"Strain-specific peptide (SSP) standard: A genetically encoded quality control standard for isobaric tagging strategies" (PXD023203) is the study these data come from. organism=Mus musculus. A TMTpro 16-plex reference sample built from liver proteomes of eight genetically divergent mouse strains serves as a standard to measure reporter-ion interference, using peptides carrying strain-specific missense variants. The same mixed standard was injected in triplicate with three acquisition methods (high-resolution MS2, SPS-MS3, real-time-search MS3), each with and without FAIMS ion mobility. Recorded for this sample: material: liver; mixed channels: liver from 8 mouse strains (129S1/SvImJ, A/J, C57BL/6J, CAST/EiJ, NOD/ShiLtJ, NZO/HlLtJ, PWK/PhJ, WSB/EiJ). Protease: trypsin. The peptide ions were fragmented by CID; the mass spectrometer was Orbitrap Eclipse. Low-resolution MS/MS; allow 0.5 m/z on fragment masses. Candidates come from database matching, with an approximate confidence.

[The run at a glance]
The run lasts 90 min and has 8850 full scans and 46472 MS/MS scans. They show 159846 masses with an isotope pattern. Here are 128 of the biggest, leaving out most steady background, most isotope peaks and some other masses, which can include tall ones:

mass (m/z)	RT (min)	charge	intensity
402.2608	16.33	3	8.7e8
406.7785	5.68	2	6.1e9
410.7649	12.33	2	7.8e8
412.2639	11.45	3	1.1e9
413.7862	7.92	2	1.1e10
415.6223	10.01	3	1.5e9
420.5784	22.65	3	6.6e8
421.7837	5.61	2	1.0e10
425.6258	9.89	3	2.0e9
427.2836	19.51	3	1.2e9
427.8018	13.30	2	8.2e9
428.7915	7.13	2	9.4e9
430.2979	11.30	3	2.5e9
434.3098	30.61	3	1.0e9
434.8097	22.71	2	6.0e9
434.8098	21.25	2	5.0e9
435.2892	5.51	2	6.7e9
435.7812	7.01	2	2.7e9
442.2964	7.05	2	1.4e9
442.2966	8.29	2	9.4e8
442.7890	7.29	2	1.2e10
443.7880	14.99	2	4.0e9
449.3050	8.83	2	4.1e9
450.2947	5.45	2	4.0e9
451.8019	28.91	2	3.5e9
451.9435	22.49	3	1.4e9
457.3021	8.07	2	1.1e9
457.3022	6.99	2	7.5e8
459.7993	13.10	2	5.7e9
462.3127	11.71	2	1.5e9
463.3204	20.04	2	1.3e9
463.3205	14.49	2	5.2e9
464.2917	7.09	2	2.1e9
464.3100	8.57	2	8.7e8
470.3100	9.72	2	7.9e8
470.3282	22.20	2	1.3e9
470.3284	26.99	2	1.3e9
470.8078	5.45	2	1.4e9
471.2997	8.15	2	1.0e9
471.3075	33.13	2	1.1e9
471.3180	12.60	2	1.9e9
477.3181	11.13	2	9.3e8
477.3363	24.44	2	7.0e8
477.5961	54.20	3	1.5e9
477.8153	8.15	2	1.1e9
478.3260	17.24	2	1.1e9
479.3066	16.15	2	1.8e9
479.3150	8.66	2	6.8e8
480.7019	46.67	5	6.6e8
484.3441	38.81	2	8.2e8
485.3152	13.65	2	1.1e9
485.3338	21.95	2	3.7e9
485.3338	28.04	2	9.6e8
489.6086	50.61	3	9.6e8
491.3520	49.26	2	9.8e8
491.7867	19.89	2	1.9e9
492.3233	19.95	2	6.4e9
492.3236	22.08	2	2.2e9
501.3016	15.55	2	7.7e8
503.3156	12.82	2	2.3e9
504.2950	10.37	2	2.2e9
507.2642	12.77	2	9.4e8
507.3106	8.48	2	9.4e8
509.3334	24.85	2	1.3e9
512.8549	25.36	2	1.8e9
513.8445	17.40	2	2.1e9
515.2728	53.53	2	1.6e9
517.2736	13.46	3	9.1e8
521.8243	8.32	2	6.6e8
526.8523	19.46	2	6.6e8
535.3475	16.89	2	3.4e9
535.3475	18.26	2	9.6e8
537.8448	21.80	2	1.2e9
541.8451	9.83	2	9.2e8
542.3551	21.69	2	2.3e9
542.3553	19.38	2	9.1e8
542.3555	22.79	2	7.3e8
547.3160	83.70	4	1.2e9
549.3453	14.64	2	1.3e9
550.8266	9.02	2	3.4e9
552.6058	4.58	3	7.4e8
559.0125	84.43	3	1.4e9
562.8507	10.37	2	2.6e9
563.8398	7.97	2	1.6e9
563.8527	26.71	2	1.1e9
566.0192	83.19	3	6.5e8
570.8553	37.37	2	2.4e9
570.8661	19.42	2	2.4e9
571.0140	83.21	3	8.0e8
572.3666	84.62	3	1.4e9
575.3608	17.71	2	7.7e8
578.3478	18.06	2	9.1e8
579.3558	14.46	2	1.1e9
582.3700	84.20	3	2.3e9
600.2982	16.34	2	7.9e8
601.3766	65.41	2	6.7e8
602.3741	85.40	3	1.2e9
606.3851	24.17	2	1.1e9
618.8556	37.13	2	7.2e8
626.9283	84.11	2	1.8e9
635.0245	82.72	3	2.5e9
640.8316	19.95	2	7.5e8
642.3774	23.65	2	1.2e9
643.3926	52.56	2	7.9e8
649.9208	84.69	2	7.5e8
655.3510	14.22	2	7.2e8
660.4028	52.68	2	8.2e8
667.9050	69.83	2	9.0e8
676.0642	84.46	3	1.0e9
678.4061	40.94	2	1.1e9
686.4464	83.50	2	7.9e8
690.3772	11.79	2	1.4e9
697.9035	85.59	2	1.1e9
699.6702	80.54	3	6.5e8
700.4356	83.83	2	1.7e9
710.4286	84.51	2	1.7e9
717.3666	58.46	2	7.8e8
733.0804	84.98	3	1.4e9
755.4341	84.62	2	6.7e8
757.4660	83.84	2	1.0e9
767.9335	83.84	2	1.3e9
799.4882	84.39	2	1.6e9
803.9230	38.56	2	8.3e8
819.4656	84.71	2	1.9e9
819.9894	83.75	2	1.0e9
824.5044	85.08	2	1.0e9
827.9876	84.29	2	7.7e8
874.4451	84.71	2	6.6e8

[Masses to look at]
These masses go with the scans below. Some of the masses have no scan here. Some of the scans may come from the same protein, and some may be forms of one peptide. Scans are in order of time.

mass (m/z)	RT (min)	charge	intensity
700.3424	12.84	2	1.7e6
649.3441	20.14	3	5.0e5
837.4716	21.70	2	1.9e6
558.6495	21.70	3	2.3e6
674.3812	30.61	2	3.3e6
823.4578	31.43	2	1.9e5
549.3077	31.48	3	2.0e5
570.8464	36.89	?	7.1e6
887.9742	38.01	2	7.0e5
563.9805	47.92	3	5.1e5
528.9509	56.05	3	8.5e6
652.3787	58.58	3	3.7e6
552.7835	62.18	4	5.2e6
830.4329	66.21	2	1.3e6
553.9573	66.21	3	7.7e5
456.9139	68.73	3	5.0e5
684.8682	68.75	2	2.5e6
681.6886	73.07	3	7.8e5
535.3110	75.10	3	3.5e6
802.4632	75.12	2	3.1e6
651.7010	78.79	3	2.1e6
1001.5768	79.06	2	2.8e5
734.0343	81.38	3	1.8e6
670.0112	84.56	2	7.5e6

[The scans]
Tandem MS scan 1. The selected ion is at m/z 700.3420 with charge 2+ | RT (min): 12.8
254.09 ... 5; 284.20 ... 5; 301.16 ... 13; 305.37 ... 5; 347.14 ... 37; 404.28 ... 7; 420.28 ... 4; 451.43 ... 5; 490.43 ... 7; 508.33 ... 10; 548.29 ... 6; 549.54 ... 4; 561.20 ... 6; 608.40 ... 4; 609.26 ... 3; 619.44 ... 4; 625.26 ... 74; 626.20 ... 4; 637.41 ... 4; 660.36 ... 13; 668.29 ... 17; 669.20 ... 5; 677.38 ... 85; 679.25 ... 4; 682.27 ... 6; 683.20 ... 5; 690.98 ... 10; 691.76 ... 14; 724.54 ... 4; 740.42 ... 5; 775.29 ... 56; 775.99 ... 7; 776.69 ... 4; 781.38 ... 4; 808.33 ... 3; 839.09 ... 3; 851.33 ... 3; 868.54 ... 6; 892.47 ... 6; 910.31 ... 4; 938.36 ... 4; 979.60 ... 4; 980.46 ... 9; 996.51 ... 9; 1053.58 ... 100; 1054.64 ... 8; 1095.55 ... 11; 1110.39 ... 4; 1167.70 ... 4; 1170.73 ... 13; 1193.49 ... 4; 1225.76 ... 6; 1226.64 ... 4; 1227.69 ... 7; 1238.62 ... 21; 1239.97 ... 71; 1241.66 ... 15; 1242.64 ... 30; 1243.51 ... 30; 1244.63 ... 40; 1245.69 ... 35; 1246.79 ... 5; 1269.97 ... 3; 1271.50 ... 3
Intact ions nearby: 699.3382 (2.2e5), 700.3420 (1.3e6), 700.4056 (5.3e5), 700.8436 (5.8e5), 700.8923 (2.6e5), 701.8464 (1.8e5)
Putative peptide: (+304.21)-GQAVDYDGS(+27.99)R, probability 90%
Source protein: Protein disulfide-isomerase A4 (Pdia4, P08003)
Peak labels: 347.14 (y(3)), 420.28 (y(7)++), 490.43 (b(2)), 561.20 (b(3)), 625.26 (y(5)), 626.20 (y(5) 13C), 660.36 (b(4)), 690.98 (p-H2O++), 740.42 (y(6)), 775.29 (b(5)), 892.47 (y(8)-H2O), 910.31 (y(8)), 938.36 (b(6)), 1053.58 (b(7)), 1054.64 (b(7) 13C), 1110.39 (b(8))

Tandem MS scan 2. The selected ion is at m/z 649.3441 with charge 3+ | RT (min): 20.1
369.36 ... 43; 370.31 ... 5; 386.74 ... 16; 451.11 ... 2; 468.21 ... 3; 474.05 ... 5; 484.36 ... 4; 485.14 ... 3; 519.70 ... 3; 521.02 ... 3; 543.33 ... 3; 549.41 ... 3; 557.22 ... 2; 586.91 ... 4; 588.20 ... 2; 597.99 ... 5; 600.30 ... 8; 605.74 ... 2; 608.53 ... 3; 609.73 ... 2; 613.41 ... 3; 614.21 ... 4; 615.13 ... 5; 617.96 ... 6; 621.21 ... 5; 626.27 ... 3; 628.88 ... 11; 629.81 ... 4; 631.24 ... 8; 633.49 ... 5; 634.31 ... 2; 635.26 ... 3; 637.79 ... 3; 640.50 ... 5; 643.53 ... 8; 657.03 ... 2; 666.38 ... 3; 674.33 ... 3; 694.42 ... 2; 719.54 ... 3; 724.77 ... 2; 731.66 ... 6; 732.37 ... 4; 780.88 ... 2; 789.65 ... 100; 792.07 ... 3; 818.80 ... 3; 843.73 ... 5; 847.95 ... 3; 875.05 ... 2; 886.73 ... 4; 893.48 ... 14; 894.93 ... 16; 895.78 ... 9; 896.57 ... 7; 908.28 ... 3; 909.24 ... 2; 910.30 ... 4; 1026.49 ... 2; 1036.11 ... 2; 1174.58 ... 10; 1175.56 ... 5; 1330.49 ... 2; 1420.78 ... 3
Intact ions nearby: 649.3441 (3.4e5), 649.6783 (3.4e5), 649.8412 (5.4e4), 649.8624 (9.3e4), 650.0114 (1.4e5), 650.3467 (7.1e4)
Putative peptide: (+304.21)-VRPDYTAQNLDHGR, probability 99%
Source protein: Small ribosomal subunit protein mS34 (Mrps34, Q9JIK9)
Peak labels: 369.36 (y(3)), 370.31 (y(3) 13C), 386.74 (b(4)++), 484.36 (y(4)), 543.33 (b(2)-NH3), 640.50 (b(3)-NH3), 643.53 (p-H2O+++), 789.65 (b(11)++), 893.48 (y(8)-NH3), 1174.58 (y(10)), 1175.56 (y(10) 13C)

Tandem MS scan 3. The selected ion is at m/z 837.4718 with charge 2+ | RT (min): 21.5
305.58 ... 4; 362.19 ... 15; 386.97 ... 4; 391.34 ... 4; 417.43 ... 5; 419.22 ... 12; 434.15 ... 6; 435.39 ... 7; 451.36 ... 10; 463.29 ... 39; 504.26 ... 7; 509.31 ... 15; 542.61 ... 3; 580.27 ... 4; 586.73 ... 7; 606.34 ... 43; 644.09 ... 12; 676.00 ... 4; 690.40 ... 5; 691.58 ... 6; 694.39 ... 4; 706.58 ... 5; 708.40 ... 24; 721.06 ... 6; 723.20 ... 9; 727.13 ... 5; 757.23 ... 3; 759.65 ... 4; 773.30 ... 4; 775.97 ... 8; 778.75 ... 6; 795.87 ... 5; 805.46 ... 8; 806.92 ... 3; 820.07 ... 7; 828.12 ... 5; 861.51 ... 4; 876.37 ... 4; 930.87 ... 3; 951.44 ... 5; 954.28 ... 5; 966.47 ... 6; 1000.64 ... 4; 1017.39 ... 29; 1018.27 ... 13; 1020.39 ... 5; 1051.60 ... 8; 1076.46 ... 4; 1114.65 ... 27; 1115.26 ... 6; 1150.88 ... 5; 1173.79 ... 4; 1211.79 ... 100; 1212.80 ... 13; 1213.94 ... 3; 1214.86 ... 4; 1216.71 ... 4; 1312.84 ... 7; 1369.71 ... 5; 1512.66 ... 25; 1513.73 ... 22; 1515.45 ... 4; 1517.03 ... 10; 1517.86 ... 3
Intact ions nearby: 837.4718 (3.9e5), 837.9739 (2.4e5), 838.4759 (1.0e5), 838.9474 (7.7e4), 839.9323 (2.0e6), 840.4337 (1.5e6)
Putative peptide: (+304.21)-GTPPPPDQEK(+304.21), probability 99%
Source protein: Serine beta-lactamase-like protein LACTB, mitochondrial (Lactb, Q80UJ8)
Peak labels: 362.19 (b(1)), 435.39 (a(2)), 451.36 (y(1)), 463.29 (b(2)), 509.31 (y(6)++), 580.27 (y(2)), 606.34 (y(8)++), 690.40 (y(3)-H2O), 708.40 (y(3)), 805.46 (y(4)-H2O), 966.47 (b(7)), 1000.64 (y(6)-NH3), 1017.39 (y(6)), 1018.27 (y(6) 13C), 1076.46 (b(8)-H2O), 1114.65 (y(7)), 1211.79 (y(8)), 1212.80 (y(8) 13C), 1312.84 (y(9))

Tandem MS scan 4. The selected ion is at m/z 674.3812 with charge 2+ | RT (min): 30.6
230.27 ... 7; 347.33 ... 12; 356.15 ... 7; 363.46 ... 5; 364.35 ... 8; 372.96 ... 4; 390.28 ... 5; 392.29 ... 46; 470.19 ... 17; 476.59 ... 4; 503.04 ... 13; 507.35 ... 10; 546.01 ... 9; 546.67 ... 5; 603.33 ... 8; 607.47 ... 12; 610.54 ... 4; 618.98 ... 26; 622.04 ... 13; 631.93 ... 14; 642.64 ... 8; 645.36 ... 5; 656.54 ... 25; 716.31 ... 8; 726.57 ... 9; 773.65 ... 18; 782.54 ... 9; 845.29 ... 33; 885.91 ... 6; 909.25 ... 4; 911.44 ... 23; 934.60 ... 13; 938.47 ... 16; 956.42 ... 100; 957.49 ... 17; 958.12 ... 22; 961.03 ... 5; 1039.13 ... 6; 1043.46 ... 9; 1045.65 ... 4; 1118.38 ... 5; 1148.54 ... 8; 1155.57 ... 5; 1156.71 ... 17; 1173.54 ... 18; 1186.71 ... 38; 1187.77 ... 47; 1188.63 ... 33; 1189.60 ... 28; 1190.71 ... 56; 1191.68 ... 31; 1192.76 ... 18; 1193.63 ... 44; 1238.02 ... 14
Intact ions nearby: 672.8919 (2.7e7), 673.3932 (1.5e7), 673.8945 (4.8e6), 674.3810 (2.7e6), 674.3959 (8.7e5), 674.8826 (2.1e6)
Putative peptide: (+304.21)-SPGVAELSQR, probability 99%
Source protein: Solute carrier family 22 member 1 (Slc22a1, O08966) (or a close relative)
Peak labels: 372.96 (y(3)-NH3), 390.28 (y(3)), 392.29 (b(1)), 503.04 (y(4)), 546.01 (b(3)), 645.36 (b(4)), 716.31 (b(5)), 845.29 (b(6)), 938.47 (y(9)-H2O), 956.42 (y(9)), 957.49 (y(9) 13C), 1045.65 (b(8)), 1155.57 (b(9)-H2O), 1173.54 (b(9))

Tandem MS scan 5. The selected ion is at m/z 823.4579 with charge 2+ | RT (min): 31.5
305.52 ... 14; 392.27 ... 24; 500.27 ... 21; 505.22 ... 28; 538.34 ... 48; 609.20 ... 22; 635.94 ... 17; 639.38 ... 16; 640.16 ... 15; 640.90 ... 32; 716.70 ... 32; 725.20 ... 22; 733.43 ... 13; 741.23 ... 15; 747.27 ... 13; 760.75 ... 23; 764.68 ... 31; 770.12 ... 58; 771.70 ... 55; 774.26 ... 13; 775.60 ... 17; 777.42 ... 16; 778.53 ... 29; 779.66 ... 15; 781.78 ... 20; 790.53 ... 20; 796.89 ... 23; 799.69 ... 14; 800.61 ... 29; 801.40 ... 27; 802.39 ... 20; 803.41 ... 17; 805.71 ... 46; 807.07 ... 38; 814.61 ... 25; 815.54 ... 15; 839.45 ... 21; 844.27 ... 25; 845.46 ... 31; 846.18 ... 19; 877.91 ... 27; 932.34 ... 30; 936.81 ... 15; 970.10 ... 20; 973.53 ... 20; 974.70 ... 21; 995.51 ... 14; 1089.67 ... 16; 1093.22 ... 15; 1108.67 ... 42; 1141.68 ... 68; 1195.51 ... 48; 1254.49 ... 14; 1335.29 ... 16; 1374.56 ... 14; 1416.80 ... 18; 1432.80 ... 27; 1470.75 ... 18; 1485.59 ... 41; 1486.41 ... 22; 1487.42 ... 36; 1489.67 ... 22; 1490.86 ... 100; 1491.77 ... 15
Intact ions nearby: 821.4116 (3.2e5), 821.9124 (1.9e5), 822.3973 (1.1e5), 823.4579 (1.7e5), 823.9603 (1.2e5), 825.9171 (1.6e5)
Putative peptide: (+304.21)-SLSSC(+57.02)PATSK(+304.21), probability 99%
Source protein: Unconventional myosin-VI (Myo6, V9GX76)
Peak labels: 392.27 (b(1)), 505.22 (b(2)), 538.34 (y(2)), 639.38 (y(3)), 790.53 (y(5)-NH3), 814.61 (p-H2O++), 839.45 (b(5)), 1108.67 (b(8)), 1141.68 (y(8)), 1195.51 (b(9)), 1254.49 (y(9))

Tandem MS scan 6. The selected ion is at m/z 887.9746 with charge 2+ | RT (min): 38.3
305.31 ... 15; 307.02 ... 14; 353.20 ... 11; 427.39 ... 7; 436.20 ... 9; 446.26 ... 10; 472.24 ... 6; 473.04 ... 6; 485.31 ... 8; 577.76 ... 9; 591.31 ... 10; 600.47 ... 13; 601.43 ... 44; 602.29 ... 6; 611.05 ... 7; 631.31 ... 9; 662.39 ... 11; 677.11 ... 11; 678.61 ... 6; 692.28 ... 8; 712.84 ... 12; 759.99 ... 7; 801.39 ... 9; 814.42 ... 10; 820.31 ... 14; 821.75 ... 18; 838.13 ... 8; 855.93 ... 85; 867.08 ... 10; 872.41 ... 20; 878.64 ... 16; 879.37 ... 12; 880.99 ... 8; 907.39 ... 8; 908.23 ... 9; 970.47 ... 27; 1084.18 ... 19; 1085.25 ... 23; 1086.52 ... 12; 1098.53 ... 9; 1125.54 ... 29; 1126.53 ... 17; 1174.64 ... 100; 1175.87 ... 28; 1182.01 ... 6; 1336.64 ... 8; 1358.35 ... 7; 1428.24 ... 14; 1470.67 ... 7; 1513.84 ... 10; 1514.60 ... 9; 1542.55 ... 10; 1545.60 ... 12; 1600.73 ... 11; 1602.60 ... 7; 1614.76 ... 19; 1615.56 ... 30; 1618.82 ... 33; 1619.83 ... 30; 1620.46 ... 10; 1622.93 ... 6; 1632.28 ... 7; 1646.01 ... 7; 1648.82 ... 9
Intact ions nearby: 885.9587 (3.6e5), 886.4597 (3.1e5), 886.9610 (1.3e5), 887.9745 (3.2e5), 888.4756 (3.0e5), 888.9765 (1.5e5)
Putative peptide: (+304.21)-PAQPQEQPFVSSR, probability 99%
Source protein: Protein transport protein Sec23B (Sec23b, Q9D662)
Peak labels: 601.43 (b(3)), 602.29 (b(3) 13C), 678.61 (y(12)-H2O++), 692.28 (y(6)), 820.31 (y(7)), 1174.64 (y(10)), 1513.84 (b(11)), 1600.73 (b(12))

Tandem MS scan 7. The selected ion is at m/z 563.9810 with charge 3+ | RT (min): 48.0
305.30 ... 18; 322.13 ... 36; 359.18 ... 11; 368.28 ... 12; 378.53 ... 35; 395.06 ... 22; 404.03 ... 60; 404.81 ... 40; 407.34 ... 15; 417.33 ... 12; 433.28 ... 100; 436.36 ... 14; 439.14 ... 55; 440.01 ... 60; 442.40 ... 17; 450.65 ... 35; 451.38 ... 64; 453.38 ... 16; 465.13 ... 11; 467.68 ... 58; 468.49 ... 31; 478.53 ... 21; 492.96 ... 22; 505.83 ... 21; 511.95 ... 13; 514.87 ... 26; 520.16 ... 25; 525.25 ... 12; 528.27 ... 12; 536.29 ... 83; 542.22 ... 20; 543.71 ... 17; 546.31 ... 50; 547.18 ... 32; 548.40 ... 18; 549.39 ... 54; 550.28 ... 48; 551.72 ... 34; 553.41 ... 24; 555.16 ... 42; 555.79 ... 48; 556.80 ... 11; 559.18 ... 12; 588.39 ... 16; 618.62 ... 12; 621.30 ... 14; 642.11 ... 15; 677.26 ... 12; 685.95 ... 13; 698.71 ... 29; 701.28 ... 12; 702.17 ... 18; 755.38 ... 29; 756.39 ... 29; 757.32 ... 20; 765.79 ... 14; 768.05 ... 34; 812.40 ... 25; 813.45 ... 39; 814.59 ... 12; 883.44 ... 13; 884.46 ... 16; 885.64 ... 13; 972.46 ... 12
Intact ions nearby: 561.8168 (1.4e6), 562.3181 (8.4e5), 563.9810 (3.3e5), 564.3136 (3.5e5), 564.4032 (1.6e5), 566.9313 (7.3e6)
Putative peptide: (+304.21)-GSAGSAAAGPVEAAIR via the M+1 peak, probability 99%
Source protein: BolA-like protein 1 (Bola1, Q9D8S9)
Peak labels: 359.18 (y(3)), 439.14 (b(8)++), 442.40 (y(9)++), 467.68 (b(9)++), 520.16 (b(3)), 559.18 (y(5)), 621.30 (y(14)++ or b(12)-H2O++), 701.28 (b(14)++), 755.38 (y(7)), 812.40 (y(8)), 883.44 (y(9))

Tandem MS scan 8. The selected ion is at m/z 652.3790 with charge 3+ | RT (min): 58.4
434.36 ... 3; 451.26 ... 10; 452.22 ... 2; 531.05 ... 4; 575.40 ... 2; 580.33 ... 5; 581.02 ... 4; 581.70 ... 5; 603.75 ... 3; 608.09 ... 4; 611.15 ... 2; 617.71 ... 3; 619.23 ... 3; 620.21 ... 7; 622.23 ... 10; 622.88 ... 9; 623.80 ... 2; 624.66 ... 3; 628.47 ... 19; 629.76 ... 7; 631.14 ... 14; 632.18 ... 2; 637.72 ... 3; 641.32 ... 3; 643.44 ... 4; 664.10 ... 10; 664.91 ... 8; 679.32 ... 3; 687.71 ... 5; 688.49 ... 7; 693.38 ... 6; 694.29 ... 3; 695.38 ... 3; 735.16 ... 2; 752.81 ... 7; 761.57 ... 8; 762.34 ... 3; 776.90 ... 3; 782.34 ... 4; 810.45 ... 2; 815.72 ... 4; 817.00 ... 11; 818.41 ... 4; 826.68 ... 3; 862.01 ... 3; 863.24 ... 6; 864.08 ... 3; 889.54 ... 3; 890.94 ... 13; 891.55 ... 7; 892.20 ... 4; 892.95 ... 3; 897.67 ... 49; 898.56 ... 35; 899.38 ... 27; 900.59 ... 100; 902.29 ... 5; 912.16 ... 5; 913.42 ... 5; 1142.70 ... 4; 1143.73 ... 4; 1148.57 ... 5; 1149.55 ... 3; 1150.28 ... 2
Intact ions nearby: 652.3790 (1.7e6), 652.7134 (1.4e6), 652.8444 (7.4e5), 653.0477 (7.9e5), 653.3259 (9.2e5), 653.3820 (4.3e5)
Putative peptide: (+304.21)-EFNSIK(+304.21)PGAVER, probability 99%
Source protein: APOBEC1 complementation factor (A1cf, Q5YD48)
Peak labels: 434.36 (b(1)), 622.23 (y(9)-H2O++ or y(9)-NH3++), 628.47 (y(6)), 631.14 (y(9)++), 782.34 (b(4)), 890.94 (b(11)++)

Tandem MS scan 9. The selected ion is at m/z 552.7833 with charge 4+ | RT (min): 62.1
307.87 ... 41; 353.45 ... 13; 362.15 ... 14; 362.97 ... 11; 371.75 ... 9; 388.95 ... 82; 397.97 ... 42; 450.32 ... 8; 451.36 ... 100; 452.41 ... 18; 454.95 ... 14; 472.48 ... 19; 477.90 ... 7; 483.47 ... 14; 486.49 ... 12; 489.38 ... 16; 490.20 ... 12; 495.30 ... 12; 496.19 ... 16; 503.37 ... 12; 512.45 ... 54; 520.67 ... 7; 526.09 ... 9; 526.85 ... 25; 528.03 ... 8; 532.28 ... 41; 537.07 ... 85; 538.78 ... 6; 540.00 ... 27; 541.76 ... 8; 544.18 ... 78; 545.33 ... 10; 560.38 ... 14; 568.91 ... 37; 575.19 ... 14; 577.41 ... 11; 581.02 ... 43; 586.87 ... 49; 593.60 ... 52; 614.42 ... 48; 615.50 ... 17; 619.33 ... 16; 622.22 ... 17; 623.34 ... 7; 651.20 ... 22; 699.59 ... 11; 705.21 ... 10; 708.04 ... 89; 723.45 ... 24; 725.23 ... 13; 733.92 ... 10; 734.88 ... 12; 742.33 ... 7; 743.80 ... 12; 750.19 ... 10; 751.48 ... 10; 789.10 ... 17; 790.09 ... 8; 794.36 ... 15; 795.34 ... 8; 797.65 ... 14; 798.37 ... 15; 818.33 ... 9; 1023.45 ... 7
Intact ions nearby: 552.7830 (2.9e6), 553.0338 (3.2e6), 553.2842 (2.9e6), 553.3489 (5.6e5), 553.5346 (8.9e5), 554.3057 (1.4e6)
Putative peptide: (+304.21)-MDATANDITNDQYK(+304.21), probability 99%
Source protein: Protein disulfide-isomerase A4 (Pdia4, P08003)
Peak labels: 307.87 (y(2)++), 451.36 (y(1)), 452.41 (y(1) 13C), 486.49 (y(5)++), 503.37 (b(7)-H2O++), 512.45 (b(7)++), 537.07 (y(6)++), 568.91 (b(8)++), 593.60 (y(7)++), 614.42 (y(2)), 615.50 (y(2) 13C), 619.33 (b(9)++), 622.22 (b(3)), 623.34 (b(3) 13C), 651.20 (y(8)++), 708.04 (y(9)++), 723.45 (b(4)), 733.92 (b(11)++), 742.33 (y(3)), 743.80 (y(10)++), 789.10 (b(12)-H2O++), 794.36 (b(5)), 795.34 (b(5) 13C), 1023.45 (b(7))

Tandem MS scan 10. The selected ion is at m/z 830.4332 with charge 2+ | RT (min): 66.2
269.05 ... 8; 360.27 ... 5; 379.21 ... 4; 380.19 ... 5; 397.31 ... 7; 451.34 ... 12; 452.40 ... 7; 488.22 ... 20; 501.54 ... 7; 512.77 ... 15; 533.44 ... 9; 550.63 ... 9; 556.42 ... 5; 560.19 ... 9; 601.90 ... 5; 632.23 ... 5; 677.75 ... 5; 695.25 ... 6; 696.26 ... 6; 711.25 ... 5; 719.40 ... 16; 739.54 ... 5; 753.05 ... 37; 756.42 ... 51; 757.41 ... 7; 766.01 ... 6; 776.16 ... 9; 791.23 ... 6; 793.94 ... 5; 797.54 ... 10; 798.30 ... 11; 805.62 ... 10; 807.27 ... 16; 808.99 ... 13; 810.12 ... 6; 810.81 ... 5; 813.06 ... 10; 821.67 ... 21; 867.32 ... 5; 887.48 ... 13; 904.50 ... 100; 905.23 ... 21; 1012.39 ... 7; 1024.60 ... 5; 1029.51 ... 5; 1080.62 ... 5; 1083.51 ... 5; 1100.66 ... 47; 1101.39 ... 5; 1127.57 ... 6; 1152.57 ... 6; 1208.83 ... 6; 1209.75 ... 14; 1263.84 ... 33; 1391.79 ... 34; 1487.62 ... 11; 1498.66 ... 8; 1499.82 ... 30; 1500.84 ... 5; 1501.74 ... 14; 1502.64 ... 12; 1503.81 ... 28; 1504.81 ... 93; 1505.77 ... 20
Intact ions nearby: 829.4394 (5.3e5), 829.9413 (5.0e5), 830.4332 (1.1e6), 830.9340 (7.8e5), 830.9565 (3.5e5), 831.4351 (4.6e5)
Putative peptide: (+304.21)-NNWGQPVYQLH, probability 99%
Source protein: APOBEC1 complementation factor (A1cf, Q5YD48)
Peak labels: 379.21 (y(3)-H2O), 380.19 (y(3)-NH3), 397.31 (y(3)), 533.44 (b(2)), 560.19 (y(4)), 719.40 (b(3)), 739.54 (y(6)-NH3), 756.42 (y(6)), 757.41 (y(6) 13C), 821.67 (p-H2O++), 887.48 (b(5)-NH3), 904.50 (b(5)), 1083.51 (b(7)-NH3), 1100.66 (b(7)), 1127.57 (y(9)), 1263.84 (b(8)), 1391.79 (b(9)), 1504.81 (b(10)), 1505.77 (b(10) 13C)

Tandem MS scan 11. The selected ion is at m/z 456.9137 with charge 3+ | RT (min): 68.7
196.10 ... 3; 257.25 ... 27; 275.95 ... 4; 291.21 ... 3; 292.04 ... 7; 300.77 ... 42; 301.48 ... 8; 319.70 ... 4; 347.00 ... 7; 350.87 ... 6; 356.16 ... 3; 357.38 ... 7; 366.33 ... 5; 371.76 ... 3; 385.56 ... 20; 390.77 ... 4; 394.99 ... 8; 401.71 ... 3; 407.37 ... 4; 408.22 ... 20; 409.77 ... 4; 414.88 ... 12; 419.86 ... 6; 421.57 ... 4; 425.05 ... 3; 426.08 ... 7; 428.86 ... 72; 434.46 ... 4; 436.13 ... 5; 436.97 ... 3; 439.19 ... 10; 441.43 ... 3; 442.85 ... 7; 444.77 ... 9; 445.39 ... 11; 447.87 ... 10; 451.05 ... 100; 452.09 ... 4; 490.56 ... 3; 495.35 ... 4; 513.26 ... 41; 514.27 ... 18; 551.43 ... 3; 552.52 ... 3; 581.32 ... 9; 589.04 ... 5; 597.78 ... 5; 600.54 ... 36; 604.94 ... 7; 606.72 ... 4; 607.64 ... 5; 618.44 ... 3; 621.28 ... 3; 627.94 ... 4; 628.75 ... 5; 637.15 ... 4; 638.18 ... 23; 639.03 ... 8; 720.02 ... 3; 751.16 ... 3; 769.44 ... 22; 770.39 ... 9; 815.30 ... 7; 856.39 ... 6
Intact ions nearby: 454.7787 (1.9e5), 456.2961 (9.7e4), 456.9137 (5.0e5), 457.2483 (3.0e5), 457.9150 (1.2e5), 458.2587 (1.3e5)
Putative peptide: (+304.21)-FEGMSPLQR, probability 99%
Source protein: BolA-like protein 1 (Bola1, Q9D8S9)
Peak labels: 257.25 (y(4)++), 300.77 (y(5)++), 366.33 (y(6)++), 385.56 (b(4)++ or y(7)-H2O++), 394.99 (y(7)++), 428.86 (b(5)++), 451.05 (p-H2O+++), 513.26 (y(4)), 514.27 (y(4) 13C), 581.32 (b(2)), 600.54 (y(5)), 638.18 (b(3)), 639.03 (b(3) 13C), 769.44 (b(4)), 770.39 (b(4) 13C), 856.39 (b(5))

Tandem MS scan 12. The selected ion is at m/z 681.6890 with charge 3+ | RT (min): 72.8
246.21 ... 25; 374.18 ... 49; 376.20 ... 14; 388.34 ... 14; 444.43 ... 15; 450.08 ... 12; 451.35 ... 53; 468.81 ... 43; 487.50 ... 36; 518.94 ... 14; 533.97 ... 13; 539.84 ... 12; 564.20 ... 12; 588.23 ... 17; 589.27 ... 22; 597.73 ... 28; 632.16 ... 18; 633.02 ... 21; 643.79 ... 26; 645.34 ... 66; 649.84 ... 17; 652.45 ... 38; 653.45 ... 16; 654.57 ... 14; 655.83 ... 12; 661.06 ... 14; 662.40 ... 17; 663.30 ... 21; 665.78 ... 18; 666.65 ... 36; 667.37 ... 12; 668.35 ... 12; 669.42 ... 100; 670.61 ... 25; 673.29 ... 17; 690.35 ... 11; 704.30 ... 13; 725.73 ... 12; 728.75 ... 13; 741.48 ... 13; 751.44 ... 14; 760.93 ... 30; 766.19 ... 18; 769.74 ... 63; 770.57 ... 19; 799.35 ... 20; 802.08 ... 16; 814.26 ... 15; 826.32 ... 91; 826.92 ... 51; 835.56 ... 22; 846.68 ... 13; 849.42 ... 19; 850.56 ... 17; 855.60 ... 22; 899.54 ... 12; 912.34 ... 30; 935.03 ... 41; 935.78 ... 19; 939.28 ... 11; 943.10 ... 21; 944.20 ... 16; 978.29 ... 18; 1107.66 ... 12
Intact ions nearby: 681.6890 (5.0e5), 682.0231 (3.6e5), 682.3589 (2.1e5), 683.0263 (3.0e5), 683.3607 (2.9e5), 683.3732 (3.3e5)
Putative peptide: (+304.21)-LYAVNAEEC(+57.02)TTLQAR, probability 90%
Source protein: Enoyl-CoA delta isomerase 2 (Eci2, Q9WUR2)
Peak labels: 246.21 (y(2)), 374.18 (y(3)), 487.50 (y(4)), 588.23 (y(5)), 652.45 (b(3)), 653.45 (b(3) 13C), 728.75 (b(10)++), 751.44 (b(4)), 835.56 (b(12)++), 849.42 (y(7)), 899.54 (b(13)++), 935.03 (b(14)++), 1107.66 (y(9))

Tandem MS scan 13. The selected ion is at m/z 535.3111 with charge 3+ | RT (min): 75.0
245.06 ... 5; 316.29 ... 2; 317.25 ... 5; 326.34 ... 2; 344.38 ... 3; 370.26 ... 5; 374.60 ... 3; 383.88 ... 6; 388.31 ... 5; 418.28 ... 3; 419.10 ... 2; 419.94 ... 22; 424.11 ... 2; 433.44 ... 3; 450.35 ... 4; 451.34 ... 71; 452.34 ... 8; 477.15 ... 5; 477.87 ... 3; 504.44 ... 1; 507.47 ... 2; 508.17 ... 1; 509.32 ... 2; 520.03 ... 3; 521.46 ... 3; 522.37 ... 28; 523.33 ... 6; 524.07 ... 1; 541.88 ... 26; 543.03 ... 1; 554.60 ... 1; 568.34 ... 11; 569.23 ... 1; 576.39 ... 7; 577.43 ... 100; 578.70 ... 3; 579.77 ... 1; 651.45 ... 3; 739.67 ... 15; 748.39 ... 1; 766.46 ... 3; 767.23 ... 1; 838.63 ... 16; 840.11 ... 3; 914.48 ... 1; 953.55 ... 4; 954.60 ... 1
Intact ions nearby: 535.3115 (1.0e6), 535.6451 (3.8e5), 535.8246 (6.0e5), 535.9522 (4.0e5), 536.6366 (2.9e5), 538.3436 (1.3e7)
Putative peptide: (+304.21)-LSAYVDEAK(+304.21), probability 99%
Source protein: APOBEC1 complementation factor (A1cf, Q5YD48)
Peak labels: 326.34 (y(3)++), 370.26 (b(4)++), 383.88 (y(4)++), 418.28 (b(1)), 419.94 (b(5)++), 451.34 (y(1)), 452.34 (y(1) 13C), 522.37 (y(2)), 523.33 (y(2) 13C), 568.34 (b(8)-H2O++), 576.39 (b(3)), 577.43 (b(8)++), 651.45 (y(3)), 766.46 (y(4)), 838.63 (b(5)), 953.55 (b(6)), 954.60 (b(6) 13C)

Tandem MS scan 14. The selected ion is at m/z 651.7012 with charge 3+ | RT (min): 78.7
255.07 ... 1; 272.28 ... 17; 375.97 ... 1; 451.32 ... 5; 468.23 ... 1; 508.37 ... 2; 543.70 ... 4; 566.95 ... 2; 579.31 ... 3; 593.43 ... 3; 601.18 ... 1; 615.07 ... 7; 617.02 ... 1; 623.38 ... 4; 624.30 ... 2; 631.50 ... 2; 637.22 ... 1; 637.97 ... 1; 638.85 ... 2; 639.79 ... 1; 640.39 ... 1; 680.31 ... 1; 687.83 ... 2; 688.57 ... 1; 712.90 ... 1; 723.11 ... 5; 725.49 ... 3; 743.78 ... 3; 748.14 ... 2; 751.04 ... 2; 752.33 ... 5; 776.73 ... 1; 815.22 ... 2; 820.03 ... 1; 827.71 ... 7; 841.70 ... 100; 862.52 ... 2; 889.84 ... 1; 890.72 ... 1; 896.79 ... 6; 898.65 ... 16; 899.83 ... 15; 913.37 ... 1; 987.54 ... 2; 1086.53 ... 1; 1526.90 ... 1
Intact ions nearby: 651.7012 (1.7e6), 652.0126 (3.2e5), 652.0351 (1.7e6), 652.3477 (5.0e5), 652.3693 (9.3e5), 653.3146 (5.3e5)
Putative peptide: (+304.21)-YFVTAVSRPGLGEPR, probability 99%
Source protein: H-2 class I histocompatibility antigen, K-D alpha chain (H2-K1, P01902)
Peak labels: 272.28 (y(2)), 725.49 (y(7)), 743.78 (y(14)++), 841.70 (b(13)++)

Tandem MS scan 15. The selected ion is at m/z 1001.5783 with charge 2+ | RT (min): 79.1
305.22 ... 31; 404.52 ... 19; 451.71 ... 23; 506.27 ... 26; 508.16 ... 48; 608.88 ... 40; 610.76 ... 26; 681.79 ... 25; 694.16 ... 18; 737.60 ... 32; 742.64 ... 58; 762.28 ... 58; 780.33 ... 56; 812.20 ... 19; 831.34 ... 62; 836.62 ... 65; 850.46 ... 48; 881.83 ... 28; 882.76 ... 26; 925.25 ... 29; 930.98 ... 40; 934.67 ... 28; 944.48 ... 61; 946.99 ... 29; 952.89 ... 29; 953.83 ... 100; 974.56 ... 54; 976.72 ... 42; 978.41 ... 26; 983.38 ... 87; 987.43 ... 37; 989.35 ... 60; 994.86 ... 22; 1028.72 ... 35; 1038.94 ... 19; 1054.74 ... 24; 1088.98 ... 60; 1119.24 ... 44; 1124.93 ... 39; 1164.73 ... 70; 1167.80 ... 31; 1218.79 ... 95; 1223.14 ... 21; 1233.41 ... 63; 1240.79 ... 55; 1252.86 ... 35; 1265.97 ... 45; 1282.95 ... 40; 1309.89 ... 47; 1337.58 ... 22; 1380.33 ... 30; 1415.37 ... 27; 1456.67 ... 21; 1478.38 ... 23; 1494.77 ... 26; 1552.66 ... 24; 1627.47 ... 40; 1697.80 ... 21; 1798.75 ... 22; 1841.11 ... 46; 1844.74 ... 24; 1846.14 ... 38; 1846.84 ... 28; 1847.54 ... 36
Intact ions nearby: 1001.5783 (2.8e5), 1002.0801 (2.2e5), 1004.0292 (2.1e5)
Putative peptide: (+304.21)-ENTIYLQVQTGK(+304.21), probability 90%
Source protein: Solute carrier family 22 member 1 (Slc22a1, O08966)
Peak labels: 508.16 (y(2)), 737.60 (y(4)), 762.28 (b(4)), 836.62 (y(5)), 925.25 (b(5)), 1240.79 (y(8)), 1265.97 (b(8)), 1494.77 (b(10))

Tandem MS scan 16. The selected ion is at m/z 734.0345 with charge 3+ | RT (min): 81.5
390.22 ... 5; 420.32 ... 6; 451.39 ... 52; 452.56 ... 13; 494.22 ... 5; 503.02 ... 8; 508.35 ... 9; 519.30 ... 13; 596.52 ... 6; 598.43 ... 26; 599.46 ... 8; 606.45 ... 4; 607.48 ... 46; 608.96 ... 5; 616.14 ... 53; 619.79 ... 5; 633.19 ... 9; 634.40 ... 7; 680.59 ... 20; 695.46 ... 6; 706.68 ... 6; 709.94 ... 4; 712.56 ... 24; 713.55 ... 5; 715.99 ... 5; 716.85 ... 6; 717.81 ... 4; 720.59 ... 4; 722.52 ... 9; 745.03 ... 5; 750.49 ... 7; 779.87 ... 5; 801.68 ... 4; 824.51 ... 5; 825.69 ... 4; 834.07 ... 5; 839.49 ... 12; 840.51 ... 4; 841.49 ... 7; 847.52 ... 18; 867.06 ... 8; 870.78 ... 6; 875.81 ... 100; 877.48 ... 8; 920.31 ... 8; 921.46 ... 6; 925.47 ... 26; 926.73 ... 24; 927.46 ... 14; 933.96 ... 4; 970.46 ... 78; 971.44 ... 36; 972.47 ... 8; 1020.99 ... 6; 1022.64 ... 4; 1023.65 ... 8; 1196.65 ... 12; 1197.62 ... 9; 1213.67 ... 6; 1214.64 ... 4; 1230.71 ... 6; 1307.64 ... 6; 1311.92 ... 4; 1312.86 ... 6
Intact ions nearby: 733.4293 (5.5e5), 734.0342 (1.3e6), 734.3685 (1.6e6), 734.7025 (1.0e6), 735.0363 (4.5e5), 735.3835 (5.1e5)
Putative peptide: (+304.21)-AGYQDMPEYENFK(+304.21), probability 99%
Source protein: Protein transport protein Sec23B (Sec23b, Q9D662)
Peak labels: 451.39 (y(1)), 452.56 (y(1) 13C), 503.02 (y(5)++), 596.52 (b(3)), 598.43 (y(2)), 599.46 (y(2) 13C), 616.14 (y(7)++), 680.59 (b(9)++), 695.46 (y(3)-NH3), 712.56 (y(3)), 713.55 (y(3) 13C), 745.03 (b(10)++), 824.51 (y(4)-NH3), 839.49 (b(5)), 840.51 (b(5) 13C), 841.49 (y(4)), 875.81 (b(12)++), 970.46 (b(6)), 971.44 (b(6) 13C), 1196.65 (b(8)), 1197.62 (b(8) 13C), 1213.67 (y(7)-NH3), 1214.64 (y(7)-NH3 13C), 1230.71 (y(7))

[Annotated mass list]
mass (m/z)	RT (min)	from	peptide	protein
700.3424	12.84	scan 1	(+304.21)-GQAVDYDGS(+27.99)R	Pdia4
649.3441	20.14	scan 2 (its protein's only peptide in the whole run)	(+304.21)-VRPDYTAQNLDHGR	Mrps34 (rests on one peptide)
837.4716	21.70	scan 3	(+304.21)-GTPPPPDQEK(+304.21)	Lactb
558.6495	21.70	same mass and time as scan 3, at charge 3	(+304.21)-GTPPPPDQEK(+304.21)	Lactb
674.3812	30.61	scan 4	(+304.21)-SPGVAELSQR	Slc22a1 (or a close relative)
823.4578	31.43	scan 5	(+304.21)-SLSSC(+57.02)PATSK(+304.21)	Myo6
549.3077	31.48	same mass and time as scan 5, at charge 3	(+304.21)-SLSSC(+57.02)PATSK(+304.21)	Myo6
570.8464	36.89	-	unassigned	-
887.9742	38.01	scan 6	(+304.21)-PAQPQEQPFVSSR	Sec23b
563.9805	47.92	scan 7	(+304.21)-GSAGSAAAGPVEAAIR via the M+1 peak	Bola1
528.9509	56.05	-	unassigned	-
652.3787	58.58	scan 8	(+304.21)-EFNSIK(+304.21)PGAVER	A1cf
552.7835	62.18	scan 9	(+304.21)-MDATANDITNDQYK(+304.21)	Pdia4
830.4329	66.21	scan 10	(+304.21)-NNWGQPVYQLH	A1cf
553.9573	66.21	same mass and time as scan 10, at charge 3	(+304.21)-NNWGQPVYQLH	A1cf
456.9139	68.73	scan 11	(+304.21)-FEGMSPLQR	Bola1
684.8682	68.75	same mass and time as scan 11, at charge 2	(+304.21)-FEGMSPLQR	Bola1
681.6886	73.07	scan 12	(+304.21)-LYAVNAEEC(+57.02)TTLQAR	Eci2
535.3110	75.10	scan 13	(+304.21)-LSAYVDEAK(+304.21)	A1cf
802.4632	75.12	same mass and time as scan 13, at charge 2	(+304.21)-LSAYVDEAK(+304.21)	A1cf
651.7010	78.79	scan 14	(+304.21)-YFVTAVSRPGLGEPR	H2-K1
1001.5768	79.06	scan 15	(+304.21)-ENTIYLQVQTGK(+304.21)	Slc22a1
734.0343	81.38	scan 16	(+304.21)-AGYQDMPEYENFK(+304.21)	Sec23b
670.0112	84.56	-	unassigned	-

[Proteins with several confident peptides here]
- Scans 1 and 9: 2 peptides of Protein disulfide-isomerase A4 (Pdia4, P08003). These scans cover residues 139-148 and 576-589 of its 638 residues.
- Scans 4 and 15: 2 peptides of Solute carrier family 22 member 1 (Slc22a1, O08966). These scans cover residues 52-61 and 541-552 of its 556 residues. 1 of the peptides could also come from a close relative.
- Scans 6 and 16: 2 peptides of Protein transport protein Sec23B (Sec23b, Q9D662). These scans cover residues 218-230 and 672-684 of its 767 residues.
- Scans 7 and 11: 2 peptides of BolA-like protein 1 (Bola1, Q9D8S9). These scans cover residues 22-37 and 77-85 of its 137 residues.
- Scans 8, 10 and 13: 3 peptides of APOBEC1 complementation factor (A1cf, Q5YD48). These scans cover residues 250-261, 458-468 and 503-511 of its 595 residues.